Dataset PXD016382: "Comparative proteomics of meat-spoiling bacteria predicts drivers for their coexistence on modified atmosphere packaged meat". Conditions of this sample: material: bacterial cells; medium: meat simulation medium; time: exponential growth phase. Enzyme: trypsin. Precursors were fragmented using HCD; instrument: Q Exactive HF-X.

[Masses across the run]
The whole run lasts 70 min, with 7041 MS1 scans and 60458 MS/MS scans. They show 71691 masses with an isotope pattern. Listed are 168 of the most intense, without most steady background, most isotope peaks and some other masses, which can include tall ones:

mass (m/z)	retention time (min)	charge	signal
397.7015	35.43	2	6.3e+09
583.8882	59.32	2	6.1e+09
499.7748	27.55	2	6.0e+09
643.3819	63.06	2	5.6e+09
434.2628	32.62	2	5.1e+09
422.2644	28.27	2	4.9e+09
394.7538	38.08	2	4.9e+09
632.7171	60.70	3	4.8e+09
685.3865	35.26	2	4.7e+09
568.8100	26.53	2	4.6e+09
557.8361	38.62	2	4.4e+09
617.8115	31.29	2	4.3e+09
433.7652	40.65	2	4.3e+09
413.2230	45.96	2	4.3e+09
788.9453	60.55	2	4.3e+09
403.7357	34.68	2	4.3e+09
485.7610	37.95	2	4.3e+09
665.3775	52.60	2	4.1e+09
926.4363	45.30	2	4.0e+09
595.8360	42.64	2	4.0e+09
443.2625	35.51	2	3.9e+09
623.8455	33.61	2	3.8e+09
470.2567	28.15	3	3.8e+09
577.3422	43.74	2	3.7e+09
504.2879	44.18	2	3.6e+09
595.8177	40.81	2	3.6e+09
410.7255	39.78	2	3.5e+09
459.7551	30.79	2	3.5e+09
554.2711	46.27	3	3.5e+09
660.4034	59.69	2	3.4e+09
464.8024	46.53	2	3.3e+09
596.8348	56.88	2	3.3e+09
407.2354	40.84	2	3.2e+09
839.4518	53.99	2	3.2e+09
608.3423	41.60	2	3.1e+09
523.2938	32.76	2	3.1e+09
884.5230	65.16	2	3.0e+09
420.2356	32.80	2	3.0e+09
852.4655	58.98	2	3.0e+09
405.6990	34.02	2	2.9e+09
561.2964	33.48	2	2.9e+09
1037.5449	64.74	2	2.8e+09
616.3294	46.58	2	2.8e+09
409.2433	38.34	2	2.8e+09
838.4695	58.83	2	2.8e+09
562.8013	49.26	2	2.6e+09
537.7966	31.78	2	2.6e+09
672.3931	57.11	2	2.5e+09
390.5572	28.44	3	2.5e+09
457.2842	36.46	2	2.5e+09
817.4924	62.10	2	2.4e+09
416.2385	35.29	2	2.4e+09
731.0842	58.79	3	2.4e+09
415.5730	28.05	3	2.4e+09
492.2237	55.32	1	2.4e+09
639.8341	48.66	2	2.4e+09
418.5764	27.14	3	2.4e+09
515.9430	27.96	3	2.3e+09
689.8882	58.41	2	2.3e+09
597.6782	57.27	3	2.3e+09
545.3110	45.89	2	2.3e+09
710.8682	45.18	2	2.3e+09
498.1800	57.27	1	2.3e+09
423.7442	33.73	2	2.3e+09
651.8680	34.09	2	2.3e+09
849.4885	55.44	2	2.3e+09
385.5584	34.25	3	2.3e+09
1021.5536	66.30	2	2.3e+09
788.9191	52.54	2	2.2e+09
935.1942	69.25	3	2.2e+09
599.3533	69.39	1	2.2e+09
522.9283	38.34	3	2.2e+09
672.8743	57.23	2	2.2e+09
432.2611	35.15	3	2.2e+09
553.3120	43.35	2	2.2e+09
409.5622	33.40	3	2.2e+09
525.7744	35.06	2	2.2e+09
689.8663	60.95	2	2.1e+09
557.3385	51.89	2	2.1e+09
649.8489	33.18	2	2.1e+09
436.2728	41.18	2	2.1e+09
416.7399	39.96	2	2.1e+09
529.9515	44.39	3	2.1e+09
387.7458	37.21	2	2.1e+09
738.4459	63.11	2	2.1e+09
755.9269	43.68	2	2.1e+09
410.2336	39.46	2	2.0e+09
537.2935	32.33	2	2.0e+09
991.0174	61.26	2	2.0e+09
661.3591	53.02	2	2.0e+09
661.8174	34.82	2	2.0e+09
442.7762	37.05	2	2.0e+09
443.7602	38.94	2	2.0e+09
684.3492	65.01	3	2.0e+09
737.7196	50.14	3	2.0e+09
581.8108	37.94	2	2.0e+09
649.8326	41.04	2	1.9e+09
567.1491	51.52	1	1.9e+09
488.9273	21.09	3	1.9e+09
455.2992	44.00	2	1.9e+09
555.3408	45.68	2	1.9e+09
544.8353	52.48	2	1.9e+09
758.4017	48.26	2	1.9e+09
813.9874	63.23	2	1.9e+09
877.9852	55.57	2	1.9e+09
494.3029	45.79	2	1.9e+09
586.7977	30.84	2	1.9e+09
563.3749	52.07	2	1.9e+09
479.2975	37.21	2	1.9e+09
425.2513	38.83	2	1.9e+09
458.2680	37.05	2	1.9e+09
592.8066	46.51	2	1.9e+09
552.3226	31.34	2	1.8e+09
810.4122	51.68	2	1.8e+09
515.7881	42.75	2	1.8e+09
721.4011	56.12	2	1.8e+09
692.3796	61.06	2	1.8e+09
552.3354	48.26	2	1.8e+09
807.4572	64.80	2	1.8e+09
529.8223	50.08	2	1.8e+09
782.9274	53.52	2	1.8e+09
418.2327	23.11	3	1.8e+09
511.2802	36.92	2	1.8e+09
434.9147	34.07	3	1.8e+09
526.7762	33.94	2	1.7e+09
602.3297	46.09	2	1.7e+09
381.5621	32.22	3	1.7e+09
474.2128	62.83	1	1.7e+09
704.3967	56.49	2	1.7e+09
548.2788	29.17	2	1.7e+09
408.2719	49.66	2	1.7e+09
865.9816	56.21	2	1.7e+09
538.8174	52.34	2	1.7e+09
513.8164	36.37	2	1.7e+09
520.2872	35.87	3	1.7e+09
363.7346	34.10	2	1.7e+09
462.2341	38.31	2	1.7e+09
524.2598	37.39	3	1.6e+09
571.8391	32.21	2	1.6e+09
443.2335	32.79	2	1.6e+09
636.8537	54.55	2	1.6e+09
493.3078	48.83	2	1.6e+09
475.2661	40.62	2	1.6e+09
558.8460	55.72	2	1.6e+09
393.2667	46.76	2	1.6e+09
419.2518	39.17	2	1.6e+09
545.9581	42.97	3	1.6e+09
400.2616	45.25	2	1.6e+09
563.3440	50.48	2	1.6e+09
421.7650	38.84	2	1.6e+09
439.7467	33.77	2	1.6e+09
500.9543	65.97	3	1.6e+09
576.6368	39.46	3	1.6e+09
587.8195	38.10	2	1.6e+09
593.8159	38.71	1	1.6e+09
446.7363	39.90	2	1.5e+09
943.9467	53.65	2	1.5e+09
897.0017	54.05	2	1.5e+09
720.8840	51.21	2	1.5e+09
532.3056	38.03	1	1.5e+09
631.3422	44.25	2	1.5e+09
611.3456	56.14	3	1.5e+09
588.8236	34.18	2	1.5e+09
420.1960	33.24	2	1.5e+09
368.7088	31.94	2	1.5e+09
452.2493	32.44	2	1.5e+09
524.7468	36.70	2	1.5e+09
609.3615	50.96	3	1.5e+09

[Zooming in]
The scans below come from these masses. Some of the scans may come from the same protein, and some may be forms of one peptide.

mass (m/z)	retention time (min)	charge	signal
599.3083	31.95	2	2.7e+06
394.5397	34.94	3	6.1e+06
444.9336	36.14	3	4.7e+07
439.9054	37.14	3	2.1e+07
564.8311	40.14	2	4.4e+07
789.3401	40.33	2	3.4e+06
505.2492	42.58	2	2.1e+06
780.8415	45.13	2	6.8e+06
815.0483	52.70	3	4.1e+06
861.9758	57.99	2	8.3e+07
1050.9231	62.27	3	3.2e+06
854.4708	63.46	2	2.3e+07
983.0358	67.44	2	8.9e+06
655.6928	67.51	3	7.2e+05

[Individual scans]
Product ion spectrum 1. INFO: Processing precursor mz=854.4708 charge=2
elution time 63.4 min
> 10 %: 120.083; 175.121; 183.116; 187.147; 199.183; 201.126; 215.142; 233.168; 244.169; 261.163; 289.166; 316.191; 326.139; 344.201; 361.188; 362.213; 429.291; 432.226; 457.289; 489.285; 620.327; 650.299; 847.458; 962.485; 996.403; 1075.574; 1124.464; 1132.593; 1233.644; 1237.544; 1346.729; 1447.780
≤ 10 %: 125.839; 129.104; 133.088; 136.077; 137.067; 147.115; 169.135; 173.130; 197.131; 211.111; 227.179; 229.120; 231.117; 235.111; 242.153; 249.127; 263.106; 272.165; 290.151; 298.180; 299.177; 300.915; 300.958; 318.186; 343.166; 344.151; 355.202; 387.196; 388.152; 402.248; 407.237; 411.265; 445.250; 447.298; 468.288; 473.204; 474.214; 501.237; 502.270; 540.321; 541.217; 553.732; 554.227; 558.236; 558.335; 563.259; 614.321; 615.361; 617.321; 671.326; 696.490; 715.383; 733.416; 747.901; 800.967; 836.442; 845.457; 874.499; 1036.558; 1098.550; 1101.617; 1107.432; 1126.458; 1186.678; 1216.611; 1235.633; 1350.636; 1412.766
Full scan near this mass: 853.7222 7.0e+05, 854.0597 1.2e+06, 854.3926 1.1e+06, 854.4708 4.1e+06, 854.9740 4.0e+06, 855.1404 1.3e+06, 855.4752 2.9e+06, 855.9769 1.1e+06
Peak identities:
120.083 → immonium F
173.130 → internal SI-CO
175.121 → y(1)+
183.116 → internal SI-H2O
187.147 → internal TI-CO
197.131 → internal TI-H2O
201.126 → internal SI
215.142 → internal TI
229.120 → internal LD
231.117 → internal FT-H2O
233.168 → a(2)+
249.127 → internal FT
261.163 → b(2)+
272.165 → internal ITG
289.166 → y(2)+
298.180 → internal TIT-H2O
316.191 → internal TIT
343.166 → internal LDN
344.201 → b(3)-H2O+
362.213 → b(3)+
387.196 → internal TGLD
402.248 → y(3)+
457.289 → b(4)-H2O+
489.285 → y(4)+
558.335 → b(5)-H2O+
615.361 → b(6)-H2O+
617.321 → y(11)++
620.327 → y(5)+
715.383 → y(13)-H2O++
733.416 → y(6)+
847.458 → y(7)+
962.485 → y(8)+
1075.574 → y(9)+
1132.593 → y(10)+
1216.611 → y(11)-NH3+
1233.644 → y(11)+
1346.729 → y(12)+
1447.780 → y(13)+
Possible identities: {"LFTITGLDNIMSINR": "99%"}

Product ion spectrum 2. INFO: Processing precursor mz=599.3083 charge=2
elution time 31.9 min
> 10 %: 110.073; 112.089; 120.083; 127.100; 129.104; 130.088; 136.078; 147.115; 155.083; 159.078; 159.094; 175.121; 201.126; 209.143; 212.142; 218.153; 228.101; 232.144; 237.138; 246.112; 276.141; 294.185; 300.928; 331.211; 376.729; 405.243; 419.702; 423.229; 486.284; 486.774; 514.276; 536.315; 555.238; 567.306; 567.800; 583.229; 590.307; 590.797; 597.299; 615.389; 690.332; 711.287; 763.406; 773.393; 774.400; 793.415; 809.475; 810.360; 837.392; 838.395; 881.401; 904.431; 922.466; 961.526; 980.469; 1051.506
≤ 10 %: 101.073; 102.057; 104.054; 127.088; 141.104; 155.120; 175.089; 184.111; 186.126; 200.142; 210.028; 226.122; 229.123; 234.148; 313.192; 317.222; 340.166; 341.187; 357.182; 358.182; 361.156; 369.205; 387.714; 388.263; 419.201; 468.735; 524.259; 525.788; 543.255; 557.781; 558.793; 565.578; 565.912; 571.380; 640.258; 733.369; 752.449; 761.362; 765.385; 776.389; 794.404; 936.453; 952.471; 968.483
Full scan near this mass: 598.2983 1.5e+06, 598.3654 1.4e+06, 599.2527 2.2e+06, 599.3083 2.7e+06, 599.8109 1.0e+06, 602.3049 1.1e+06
Peak identities:
101.073 → immonium Q
102.057 → immonium E
104.054 → immonium M
120.083 → immonium F
129.104 → y(1)-H2O+
130.088 → y(1)-NH3+
147.115 → y(1)+
212.142 → b(2)-CH4SO+
276.141 → b(2)+
294.185 → y(2)+
341.187 → b(3)-CH4SO+
423.229 → y(3)+
525.788 → y(8)++
536.315 → y(4)+
567.306 → parent-CH4SO++
776.389 → y(6)-NH3+
793.415 → y(6)+
922.466 → y(7)+
Possible identities: {"M(ox)KEQEIEFK": "90%"}

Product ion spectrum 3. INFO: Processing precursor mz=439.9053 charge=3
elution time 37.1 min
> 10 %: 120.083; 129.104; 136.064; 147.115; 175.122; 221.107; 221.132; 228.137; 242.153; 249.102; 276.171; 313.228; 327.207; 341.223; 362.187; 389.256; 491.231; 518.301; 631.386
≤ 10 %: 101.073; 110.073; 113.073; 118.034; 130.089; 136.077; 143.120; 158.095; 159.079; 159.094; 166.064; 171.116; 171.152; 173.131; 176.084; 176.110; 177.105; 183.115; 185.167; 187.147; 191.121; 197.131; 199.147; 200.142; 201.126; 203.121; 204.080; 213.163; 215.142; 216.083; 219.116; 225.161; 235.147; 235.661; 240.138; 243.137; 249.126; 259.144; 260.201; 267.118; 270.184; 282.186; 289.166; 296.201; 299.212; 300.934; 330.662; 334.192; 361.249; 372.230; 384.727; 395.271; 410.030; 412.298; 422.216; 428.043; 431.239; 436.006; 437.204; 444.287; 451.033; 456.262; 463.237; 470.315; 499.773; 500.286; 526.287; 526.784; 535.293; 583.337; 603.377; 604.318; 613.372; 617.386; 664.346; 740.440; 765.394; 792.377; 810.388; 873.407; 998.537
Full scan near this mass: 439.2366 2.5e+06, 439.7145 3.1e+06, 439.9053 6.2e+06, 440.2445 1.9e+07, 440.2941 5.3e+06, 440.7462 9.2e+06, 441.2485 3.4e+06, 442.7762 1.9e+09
Peak identities:
110.073 → immonium H
120.083 → immonium F
129.104 → y(1)-H2O+
130.089 → y(1)-NH3+
147.115 → y(1)+
221.132 → a(2)+
249.126 → b(2)+
260.201 → y(2)+
361.249 → y(3)+
456.262 → y(8)++
499.773 → y(9)++
526.287 → y(10)-H2O++
526.784 → y(10)-NH3++
535.293 → y(10)++
603.377 → y(5)+
740.440 → y(6)+
998.537 → y(9)+
Possible identities: {"TFASGNHELTLK": "99%"}

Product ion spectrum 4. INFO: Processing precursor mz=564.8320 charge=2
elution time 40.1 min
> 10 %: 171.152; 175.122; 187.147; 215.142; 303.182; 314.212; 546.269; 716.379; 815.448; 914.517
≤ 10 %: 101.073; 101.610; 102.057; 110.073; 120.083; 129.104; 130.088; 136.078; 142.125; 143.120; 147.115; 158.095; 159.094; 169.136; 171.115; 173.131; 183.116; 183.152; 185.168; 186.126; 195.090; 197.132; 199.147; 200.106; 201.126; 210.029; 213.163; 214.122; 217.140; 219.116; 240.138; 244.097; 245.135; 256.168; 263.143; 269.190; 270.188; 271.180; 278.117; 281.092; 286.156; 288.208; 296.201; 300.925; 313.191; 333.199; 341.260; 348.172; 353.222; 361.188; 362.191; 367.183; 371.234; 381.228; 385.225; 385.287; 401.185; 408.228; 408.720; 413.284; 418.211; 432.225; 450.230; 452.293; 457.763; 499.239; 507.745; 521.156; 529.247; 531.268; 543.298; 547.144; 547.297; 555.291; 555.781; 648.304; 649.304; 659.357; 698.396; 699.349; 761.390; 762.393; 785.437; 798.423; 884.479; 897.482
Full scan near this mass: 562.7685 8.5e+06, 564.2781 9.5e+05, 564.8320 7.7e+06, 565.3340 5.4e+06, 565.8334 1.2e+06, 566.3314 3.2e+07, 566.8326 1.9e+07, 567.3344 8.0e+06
Peak identities:
101.073 → immonium Q
143.120 → internal GI-CO
158.095 → y(1)-NH3+
171.115 → internal GI
171.152 → internal VV-CO
175.122 → y(1)+
185.168 → internal IV-CO
187.147 → a(2)+
197.132 → b(2)-H2O+
199.147 → internal VV
213.163 → internal IV
215.142 → b(2)+
244.097 → internal QD
256.168 → internal VVG
286.156 → y(2)-NH3+
296.201 → b(3)-H2O+
303.182 → y(2)+
314.212 → b(3)+
385.287 → a(4)+
401.185 → y(3)-NH3+
408.228 → y(7)++
413.284 → b(4)+
418.211 → y(3)+
452.293 → b(5)-H2O+
457.763 → y(8)++
529.247 → y(4)-NH3+
546.269 → y(4)+
659.357 → y(5)+
699.349 → y(6)-NH3+
716.379 → y(6)+
798.423 → y(7)-NH3+
815.448 → y(7)+
914.517 → y(8)+
Possible identities: {"TIVVGIQDQR": "99%"}

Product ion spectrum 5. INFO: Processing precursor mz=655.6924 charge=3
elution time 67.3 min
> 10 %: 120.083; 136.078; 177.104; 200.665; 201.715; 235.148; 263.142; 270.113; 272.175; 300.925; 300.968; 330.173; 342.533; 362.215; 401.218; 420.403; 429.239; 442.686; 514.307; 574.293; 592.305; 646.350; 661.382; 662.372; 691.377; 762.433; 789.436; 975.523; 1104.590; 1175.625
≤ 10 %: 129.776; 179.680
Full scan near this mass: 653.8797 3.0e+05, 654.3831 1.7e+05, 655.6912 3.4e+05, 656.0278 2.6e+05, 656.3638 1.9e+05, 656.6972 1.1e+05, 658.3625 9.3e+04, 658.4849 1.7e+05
Peak identities:
120.083 → immonium F
136.078 → immonium Y
235.148 → a(2)+
263.142 → b(2)+
272.175 → y(2)+
330.173 → internal VTE
362.215 → b(3)+
401.218 → y(3)+
429.239 → internal VTEV
514.307 → y(4)+
574.293 → b(5)-H2O+
592.305 → b(5)+
661.382 → y(5)+
691.377 → b(6)+
789.436 → y(6)+
975.523 → y(8)+
1104.590 → y(9)+
1175.625 → y(10)+
Possible identities: {"VYVTEVVAESVQFLEPR": "99%"}

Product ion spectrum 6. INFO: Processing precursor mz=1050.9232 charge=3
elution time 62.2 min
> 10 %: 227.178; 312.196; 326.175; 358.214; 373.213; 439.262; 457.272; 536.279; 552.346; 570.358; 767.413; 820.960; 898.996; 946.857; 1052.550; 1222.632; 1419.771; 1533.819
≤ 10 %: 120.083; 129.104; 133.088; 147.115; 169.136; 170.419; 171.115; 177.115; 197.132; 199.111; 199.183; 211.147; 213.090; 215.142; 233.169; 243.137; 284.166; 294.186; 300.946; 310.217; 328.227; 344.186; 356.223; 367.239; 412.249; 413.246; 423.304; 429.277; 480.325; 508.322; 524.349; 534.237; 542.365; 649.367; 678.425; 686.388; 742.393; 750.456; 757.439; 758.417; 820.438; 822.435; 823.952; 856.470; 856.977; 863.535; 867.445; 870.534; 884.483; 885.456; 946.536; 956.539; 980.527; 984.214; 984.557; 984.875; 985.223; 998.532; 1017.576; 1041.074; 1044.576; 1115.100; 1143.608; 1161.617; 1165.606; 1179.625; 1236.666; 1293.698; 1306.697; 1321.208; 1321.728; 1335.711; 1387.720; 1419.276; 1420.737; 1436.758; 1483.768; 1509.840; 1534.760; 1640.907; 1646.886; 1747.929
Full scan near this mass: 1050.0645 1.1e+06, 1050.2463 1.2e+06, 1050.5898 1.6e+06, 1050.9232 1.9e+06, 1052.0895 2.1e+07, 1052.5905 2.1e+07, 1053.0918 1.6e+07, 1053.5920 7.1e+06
Peak identities:
129.104 → y(1)-H2O+
147.115 → y(1)+
171.115 → a(2)+
199.111 → b(2)+
294.186 → b(3)-H2O+
312.196 → b(3)+
358.214 → y(3)+
480.325 → a(5)+
508.322 → b(5)+
678.425 → b(7)+
686.388 → y(7)+
757.439 → y(8)+
820.960 → y(16)++
856.470 → y(17)++
856.977 → y(17)++ M+1
956.539 → y(19)++
984.214 → y(29)+++
984.557 → y(29)+++ M+1
1044.576 → parent-NH3+++
1115.100 → y(22)++
1179.625 → y(23)++
1306.697 → b(13)-H2O+
1321.208 → y(26)++
1419.276 → y(28)++
1419.771 → b(14)-H2O+
1640.907 → y(16)+
Possible identities: {"TPLPVGLLETTDSLAPSETKDILAGASLPNK with an M+2 precursor": "90%"}

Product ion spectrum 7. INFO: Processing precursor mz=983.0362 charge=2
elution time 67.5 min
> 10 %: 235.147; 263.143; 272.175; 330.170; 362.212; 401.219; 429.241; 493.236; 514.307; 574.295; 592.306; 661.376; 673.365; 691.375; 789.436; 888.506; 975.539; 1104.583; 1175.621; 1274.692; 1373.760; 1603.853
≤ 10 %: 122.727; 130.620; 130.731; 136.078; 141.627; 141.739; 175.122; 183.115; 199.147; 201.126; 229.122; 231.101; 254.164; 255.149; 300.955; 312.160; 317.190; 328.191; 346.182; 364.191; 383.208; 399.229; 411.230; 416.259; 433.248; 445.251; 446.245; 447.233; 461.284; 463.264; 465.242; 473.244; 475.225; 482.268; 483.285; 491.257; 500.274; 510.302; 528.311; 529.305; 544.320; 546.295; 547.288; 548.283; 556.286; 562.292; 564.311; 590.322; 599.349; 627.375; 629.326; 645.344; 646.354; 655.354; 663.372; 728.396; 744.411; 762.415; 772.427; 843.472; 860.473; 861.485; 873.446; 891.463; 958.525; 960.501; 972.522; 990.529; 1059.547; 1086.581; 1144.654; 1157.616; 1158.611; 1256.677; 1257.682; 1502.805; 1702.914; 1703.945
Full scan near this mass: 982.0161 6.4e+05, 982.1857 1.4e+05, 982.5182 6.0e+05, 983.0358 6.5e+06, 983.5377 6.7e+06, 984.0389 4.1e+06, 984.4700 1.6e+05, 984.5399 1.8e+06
Same neutral mass as scan 5, at another charge and at about the same time. The peaks in common include that scan's y(2)+, y(3)+, y(4)+, y(5)+, y(6)+, y(8)+, y(9)+ and y(10)+.
Peak identities:
136.078 → immonium Y
175.122 → y(1)+
183.115 → internal VT-H2O
199.147 → internal VV
201.126 → internal VT
229.122 → internal EV
231.101 → internal TE
235.147 → a(2)+
254.164 → y(2)-H2O+
255.149 → y(2)-NH3+
263.143 → b(2)+
272.175 → y(2)+
312.160 → internal VTE-H2O
328.191 → internal EVV
330.170 → internal VTE
346.182 → internal YVT-H2O
362.212 → b(3)+
364.191 → internal YVT
383.208 → y(3)-H2O+
399.229 → internal EVVA
401.219 → y(3)+
429.241 → internal VTEV
445.251 → b(4)-H2O+
463.264 → b(4)+
493.236 → internal YVTE
514.307 → y(4)+
564.311 → a(5)+
574.295 → b(5)-H2O+
592.306 → b(5)+
661.376 → y(5)+
673.365 → b(6)-H2O+
691.375 → b(6)+
772.427 → b(7)-H2O+
789.436 → y(6)+
843.472 → b(8)-H2O+
861.485 → b(8)+
888.506 → y(7)+
972.522 → b(9)-H2O+
975.539 → y(8)+
990.529 → b(9)+
1059.547 → b(10)-H2O+
1086.581 → y(9)-H2O+
1104.583 → y(9)+
1157.616 → y(10)-H2O+
1158.611 → b(11)-H2O+
1175.621 → y(10)+
1256.677 → y(11)-H2O+
1257.682 → y(11)-H2O+ M+1
1274.692 → y(11)+
1373.760 → y(12)+
1502.805 → y(13)+
1603.853 → y(14)+
1702.914 → y(15)+
Possible identities: {"VYVTEVVAESVQFLEPR": "99%"}

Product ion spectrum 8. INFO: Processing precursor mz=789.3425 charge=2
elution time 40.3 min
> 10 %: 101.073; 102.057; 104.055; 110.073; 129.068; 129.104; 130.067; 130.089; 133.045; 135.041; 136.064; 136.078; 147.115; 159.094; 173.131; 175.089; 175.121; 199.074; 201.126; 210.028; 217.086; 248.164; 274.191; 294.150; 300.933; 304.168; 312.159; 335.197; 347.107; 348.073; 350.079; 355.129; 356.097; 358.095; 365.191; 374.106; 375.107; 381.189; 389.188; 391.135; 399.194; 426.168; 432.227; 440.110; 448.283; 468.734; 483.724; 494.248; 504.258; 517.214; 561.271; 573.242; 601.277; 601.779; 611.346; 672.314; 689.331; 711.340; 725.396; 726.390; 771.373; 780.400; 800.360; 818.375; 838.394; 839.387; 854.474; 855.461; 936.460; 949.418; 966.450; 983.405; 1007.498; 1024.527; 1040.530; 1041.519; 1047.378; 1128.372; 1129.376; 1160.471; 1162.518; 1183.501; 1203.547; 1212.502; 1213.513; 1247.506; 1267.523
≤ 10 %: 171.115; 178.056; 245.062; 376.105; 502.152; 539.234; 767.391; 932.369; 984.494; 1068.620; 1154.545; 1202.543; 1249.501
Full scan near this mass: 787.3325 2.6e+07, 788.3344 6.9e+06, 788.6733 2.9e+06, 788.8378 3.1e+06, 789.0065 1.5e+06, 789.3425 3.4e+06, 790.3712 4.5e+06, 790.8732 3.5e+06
Peak identities:
102.057 → a(1)+
104.055 → immonium M
129.104 → y(1)-H2O+
130.089 → y(1)-NH3+
133.045 → immonium C(cam)
136.078 → immonium Y
147.115 → y(1)+
199.074 → b(2)-H2O+
217.086 → b(2)+
294.150 → y(2)+
312.159 → b(3)-H2O+
365.191 → y(3)+
399.194 → b(4)-H2O+
932.369 → y(7)+
1047.378 → y(8)+
1160.471 → y(9)+
1183.501 → y(10)-CH4SO+
1212.502 → b(10)+
1213.513 → b(10)+ M+1
1247.506 → y(10)+
Possible identities: {"ESISIDDC(cam)YEAM(ox)K with an M+1 precursor": "99%"}

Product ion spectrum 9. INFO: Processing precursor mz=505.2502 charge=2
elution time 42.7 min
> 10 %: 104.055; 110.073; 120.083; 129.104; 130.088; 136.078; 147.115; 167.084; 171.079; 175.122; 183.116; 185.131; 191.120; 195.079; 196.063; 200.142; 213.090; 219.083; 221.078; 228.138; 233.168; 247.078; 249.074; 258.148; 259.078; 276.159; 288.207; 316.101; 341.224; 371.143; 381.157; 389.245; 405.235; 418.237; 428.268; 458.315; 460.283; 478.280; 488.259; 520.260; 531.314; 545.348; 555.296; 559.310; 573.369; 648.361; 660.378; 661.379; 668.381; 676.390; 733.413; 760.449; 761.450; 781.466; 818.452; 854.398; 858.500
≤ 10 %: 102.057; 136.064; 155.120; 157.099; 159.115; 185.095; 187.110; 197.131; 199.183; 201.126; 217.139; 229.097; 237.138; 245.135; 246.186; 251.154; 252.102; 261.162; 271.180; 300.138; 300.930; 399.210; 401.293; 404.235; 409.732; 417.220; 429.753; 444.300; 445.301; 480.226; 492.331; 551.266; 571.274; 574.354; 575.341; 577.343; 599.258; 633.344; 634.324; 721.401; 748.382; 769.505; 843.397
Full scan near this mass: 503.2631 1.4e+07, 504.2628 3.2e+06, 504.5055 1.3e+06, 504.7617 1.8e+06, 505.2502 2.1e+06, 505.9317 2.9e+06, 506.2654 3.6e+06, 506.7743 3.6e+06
Peak identities:
102.057 → a(1)+
104.055 → immonium M
175.122 → y(1)+
213.090 → b(2)-CH4SO+
258.148 → internal SGL
259.078 → b(2)-H2O+
271.180 → y(2)-NH3+
288.207 → y(2)+
316.101 → b(3)-H2O+
401.293 → y(3)+
458.315 → y(4)+
545.348 → y(5)+
676.390 → y(6)+
733.413 → y(7)+
Possible identities: {"EM(ox)GMSGLLR": "99%"}

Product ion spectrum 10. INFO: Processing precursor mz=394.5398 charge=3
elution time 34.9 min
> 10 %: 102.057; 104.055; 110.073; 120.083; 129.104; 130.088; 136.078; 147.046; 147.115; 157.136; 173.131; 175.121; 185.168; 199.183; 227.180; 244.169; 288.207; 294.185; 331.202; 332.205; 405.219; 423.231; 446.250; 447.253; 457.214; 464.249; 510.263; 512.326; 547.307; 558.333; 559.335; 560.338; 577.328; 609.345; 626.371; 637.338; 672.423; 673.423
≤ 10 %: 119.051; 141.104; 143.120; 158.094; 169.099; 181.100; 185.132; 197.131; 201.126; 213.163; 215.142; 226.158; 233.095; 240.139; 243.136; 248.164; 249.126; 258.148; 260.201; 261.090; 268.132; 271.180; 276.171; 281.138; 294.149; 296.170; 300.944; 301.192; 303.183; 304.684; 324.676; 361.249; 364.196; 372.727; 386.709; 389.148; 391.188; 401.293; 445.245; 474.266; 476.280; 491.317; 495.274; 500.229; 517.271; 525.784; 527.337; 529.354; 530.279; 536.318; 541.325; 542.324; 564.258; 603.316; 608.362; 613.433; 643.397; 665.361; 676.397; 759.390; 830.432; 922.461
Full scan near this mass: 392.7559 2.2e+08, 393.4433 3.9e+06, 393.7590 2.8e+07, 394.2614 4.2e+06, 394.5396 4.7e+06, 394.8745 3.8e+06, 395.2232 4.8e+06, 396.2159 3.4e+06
Compared with scan 2, this peptide measures about 16.00 Da lighter. Recurring here: that scan's y(1)+, y(2)+, y(3)+, y(4)+, y(7)+ and y(8)++.
Peak identities:
102.057 → immonium E
104.055 → immonium M
120.083 → immonium F
129.104 → y(1)-H2O+
130.088 → y(1)-NH3+
147.115 → y(1)+
294.185 → y(2)+
324.676 → y(5)-NH3++
405.219 → y(3)-H2O+
423.231 → y(3)+
500.229 → b(4)-NH3+
517.271 → y(8)-NH3++
525.784 → y(8)++
536.318 → y(4)+
665.361 → y(5)+
759.390 → b(6)+
922.461 → y(7)+
Possible identities: {"MKEQEIEFK": "90%"}

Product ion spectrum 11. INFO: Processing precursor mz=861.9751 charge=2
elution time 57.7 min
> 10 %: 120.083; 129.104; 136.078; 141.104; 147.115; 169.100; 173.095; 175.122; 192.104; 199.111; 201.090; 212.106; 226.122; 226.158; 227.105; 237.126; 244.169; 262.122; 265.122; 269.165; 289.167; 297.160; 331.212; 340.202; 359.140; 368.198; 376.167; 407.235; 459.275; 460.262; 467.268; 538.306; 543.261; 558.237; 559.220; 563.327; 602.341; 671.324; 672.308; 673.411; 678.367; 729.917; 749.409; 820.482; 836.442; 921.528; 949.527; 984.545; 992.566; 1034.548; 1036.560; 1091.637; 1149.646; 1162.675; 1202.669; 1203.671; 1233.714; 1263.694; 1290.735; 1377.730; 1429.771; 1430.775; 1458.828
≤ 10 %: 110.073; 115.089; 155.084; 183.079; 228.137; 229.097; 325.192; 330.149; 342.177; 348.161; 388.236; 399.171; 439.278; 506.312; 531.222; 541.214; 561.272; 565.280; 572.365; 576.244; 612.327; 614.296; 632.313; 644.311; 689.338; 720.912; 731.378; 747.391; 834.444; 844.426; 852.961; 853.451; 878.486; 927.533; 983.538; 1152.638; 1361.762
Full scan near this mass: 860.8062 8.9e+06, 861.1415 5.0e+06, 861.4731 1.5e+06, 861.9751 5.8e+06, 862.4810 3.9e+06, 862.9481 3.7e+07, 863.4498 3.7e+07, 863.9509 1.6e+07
Peak identities:
120.083 → immonium F
136.078 → immonium Y
175.122 → y(1)+
226.122 → internal PAG
237.126 → a(2)+
265.122 → b(2)+
289.167 → y(2)+
297.160 → internal PAGA
368.198 → internal PAGAA
388.236 → y(3)+
459.275 → y(4)+
467.268 → internal PAGAAV
543.261 → b(6)-H2O+
561.272 → b(6)+
572.365 → y(5)+
632.313 → b(7)+
673.411 → y(6)+
720.912 → y(15)-H2O++
729.917 → y(15)++
731.378 → b(8)+
820.482 → y(7)+
921.528 → y(8)+
992.566 → y(9)+
1091.637 → y(10)+
1162.675 → y(11)+
1233.714 → y(12)+
1290.735 → y(13)+
1361.762 → y(14)+
1458.828 → y(15)+
Possible identities: {"YTPAGAAVATFTLAVNR": "99%"}
Probable second peptide in the scan: EAFNNLSLSWGVYPK/2 at m/z 862.94, with y(1)+ 147.115, b(2)+ 201.090, y(2)+ 244.169, b(3)+ 348.161, y(3)+ 407.235, y(5)+ 563.327, b(6)+ 689.338, y(6)+ 749.409, y(7)+ 836.442, y(8)+ 949.527, y(9)+ 1036.560, y(10)+ 1149.646, y(11)+ 1263.694, y(12)+ 1377.730

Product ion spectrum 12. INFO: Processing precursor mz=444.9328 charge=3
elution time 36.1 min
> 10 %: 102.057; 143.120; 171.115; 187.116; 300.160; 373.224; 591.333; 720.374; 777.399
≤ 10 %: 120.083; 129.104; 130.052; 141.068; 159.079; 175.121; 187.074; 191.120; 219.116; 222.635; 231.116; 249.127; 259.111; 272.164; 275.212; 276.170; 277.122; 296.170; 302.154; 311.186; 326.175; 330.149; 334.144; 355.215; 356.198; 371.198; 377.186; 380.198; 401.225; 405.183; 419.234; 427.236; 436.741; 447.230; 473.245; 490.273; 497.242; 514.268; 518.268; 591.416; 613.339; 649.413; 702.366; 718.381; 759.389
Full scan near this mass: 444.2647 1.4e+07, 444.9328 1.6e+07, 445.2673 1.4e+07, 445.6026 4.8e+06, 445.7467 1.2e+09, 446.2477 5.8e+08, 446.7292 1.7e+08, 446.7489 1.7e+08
Peak identities:
102.057 → immonium E
120.083 → immonium F
129.104 → y(1)-H2O+
249.127 → b(5)-NH3++
275.212 → y(2)+
473.245 → b(9)++
497.242 → b(5)-NH3+
514.268 → b(5)+
613.339 → b(6)+
649.413 → y(5)+
Possible identities: {"KAAENVANFLKK": "90%"}

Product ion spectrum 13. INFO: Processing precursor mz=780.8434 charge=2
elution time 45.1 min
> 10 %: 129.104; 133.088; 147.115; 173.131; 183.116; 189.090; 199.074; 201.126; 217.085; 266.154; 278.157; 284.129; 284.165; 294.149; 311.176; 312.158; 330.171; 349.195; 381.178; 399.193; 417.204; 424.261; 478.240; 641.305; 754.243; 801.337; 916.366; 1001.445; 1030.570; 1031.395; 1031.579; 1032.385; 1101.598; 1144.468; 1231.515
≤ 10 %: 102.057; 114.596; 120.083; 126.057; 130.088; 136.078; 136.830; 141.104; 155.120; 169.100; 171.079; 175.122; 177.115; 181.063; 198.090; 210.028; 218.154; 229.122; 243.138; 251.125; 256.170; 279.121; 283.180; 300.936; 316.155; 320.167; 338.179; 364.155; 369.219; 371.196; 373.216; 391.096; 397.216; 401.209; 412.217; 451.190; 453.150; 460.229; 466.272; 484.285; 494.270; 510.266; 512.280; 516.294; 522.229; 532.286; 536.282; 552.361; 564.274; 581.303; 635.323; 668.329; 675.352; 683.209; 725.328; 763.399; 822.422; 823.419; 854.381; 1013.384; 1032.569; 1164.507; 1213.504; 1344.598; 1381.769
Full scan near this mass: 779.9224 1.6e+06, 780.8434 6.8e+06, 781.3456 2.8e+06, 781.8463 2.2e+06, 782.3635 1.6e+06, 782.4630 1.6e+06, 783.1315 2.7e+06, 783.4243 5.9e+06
Peak identities:
102.057 → a(1)+
129.104 → y(1)-H2O+
130.088 → y(1)-NH3+
136.078 → immonium Y
147.115 → y(1)+
173.131 → internal SI-CO
183.116 → internal SI-H2O
189.090 → a(2)+
199.074 → b(2)-H2O+
201.126 → internal SI
217.085 → b(2)+
229.122 → internal ID
278.157 → y(2)+
312.158 → b(3)-H2O+
316.155 → internal SID
330.171 → b(3)+
349.195 → y(3)+
364.155 → internal YEA
391.096 → internal DDC(cam)
399.193 → b(4)-H2O+
417.204 → b(4)+
453.150 → internal C(cam)YE
460.229 → y(4)-H2O+
478.240 → y(4)+
512.280 → b(5)-H2O+
641.305 → y(5)+
801.337 → y(6)+
916.366 → y(7)+
1013.384 → y(8)-H2O+
1031.395 → y(8)+
1213.504 → y(10)-H2O+
1231.515 → y(10)+
1344.598 → y(11)+
Possible identities: {"ESISIDDC(cam)YEAMK": "99%"}

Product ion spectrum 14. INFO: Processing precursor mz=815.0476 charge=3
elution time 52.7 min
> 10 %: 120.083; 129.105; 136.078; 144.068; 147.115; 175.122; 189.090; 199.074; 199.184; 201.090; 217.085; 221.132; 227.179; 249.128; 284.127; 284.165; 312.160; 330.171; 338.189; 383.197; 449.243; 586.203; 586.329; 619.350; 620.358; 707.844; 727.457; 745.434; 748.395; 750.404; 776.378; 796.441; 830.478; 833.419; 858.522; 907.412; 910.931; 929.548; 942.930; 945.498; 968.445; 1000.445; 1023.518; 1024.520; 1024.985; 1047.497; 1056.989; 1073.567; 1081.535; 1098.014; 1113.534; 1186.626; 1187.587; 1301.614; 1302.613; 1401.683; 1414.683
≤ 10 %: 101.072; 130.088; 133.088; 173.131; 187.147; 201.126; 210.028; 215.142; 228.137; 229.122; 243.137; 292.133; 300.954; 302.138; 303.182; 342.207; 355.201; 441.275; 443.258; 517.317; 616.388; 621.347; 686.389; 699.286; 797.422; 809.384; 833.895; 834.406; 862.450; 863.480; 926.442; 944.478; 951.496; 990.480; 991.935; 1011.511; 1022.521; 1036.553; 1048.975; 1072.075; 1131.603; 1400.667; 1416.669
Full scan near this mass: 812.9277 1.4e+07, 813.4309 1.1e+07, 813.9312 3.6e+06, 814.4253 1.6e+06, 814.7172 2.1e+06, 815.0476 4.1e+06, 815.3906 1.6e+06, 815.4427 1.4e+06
Peak identities:
101.072 → immonium Q
120.083 → immonium F
175.122 → y(1)+
221.132 → a(2)+
249.128 → b(2)+
776.378 → y(12)++
809.384 → parent-NH3+++
833.895 → y(13)++
834.406 → y(6)+
926.442 → y(15)++
990.480 → y(16)++
1047.497 → y(17)++
1098.014 → y(18)++
Possible identities: {"TFTNQQGDREADFVN(deam)C(cam)VVWR": "45%"}

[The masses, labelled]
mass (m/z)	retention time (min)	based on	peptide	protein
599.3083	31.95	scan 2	M(ox)KEQEIEFK	CYTH domain-containing protein (A0A291KED7)
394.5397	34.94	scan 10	MKEQEIEFK	CYTH domain-containing protein (A0A291KED7)
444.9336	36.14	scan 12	KAAENVANFLKK	ssbA
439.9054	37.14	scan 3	TFASGNHELTLK	CYTH domain-containing protein (A0A291KED7)
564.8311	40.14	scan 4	TIVVGIQDQR	lipL
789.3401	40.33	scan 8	ESISIDDC(cam)YEAM(ox)K with an M+1 precursor	lipL
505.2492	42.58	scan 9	EM(ox)GMSGLLR	lipL
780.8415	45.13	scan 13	ESISIDDC(cam)YEAMK	lipL
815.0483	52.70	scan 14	TFTNQQGDREADFVN(deam)C(cam)VVWR (only a guess)	ssbA, if the peptide is right
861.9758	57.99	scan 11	YTPAGAAVATFTLAVNR	ssbA
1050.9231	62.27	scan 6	TPLPVGLLETTDSLAPSETKDILAGASLPNK with an M+2 precursor	CYTH domain-containing protein (A0A291KED7)
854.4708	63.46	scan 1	LFTITGLDNIMSINR	rsbV
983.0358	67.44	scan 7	VYVTEVVAESVQFLEPR	ssbA
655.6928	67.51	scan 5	VYVTEVVAESVQFLEPR	ssbA

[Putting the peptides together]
- Scans 2, 3, 6 and 10: 3 peptides of CYTH domain-containing protein (CNY62_03085, A0A291KED7). These scans cover residues 1-9 and 57-99 of its 193 residues.
- Scans 4, 8, 9 and 13: 3 peptides of Octanoyl-[GcvH]:protein N-octanoyltransferase (lipL, A0A1D2LSS1). These scans cover residues 41-49, 56-65 and 111-123 of its 272 residues.
- Scans 5, 7, 11 and 12: 3 peptides of Single-stranded DNA-binding protein (ssbA, A0A1D2M051). These scans cover residues 19-35, 56-67 and 90-106 of its 179 residues. Scan 14 may belong here too.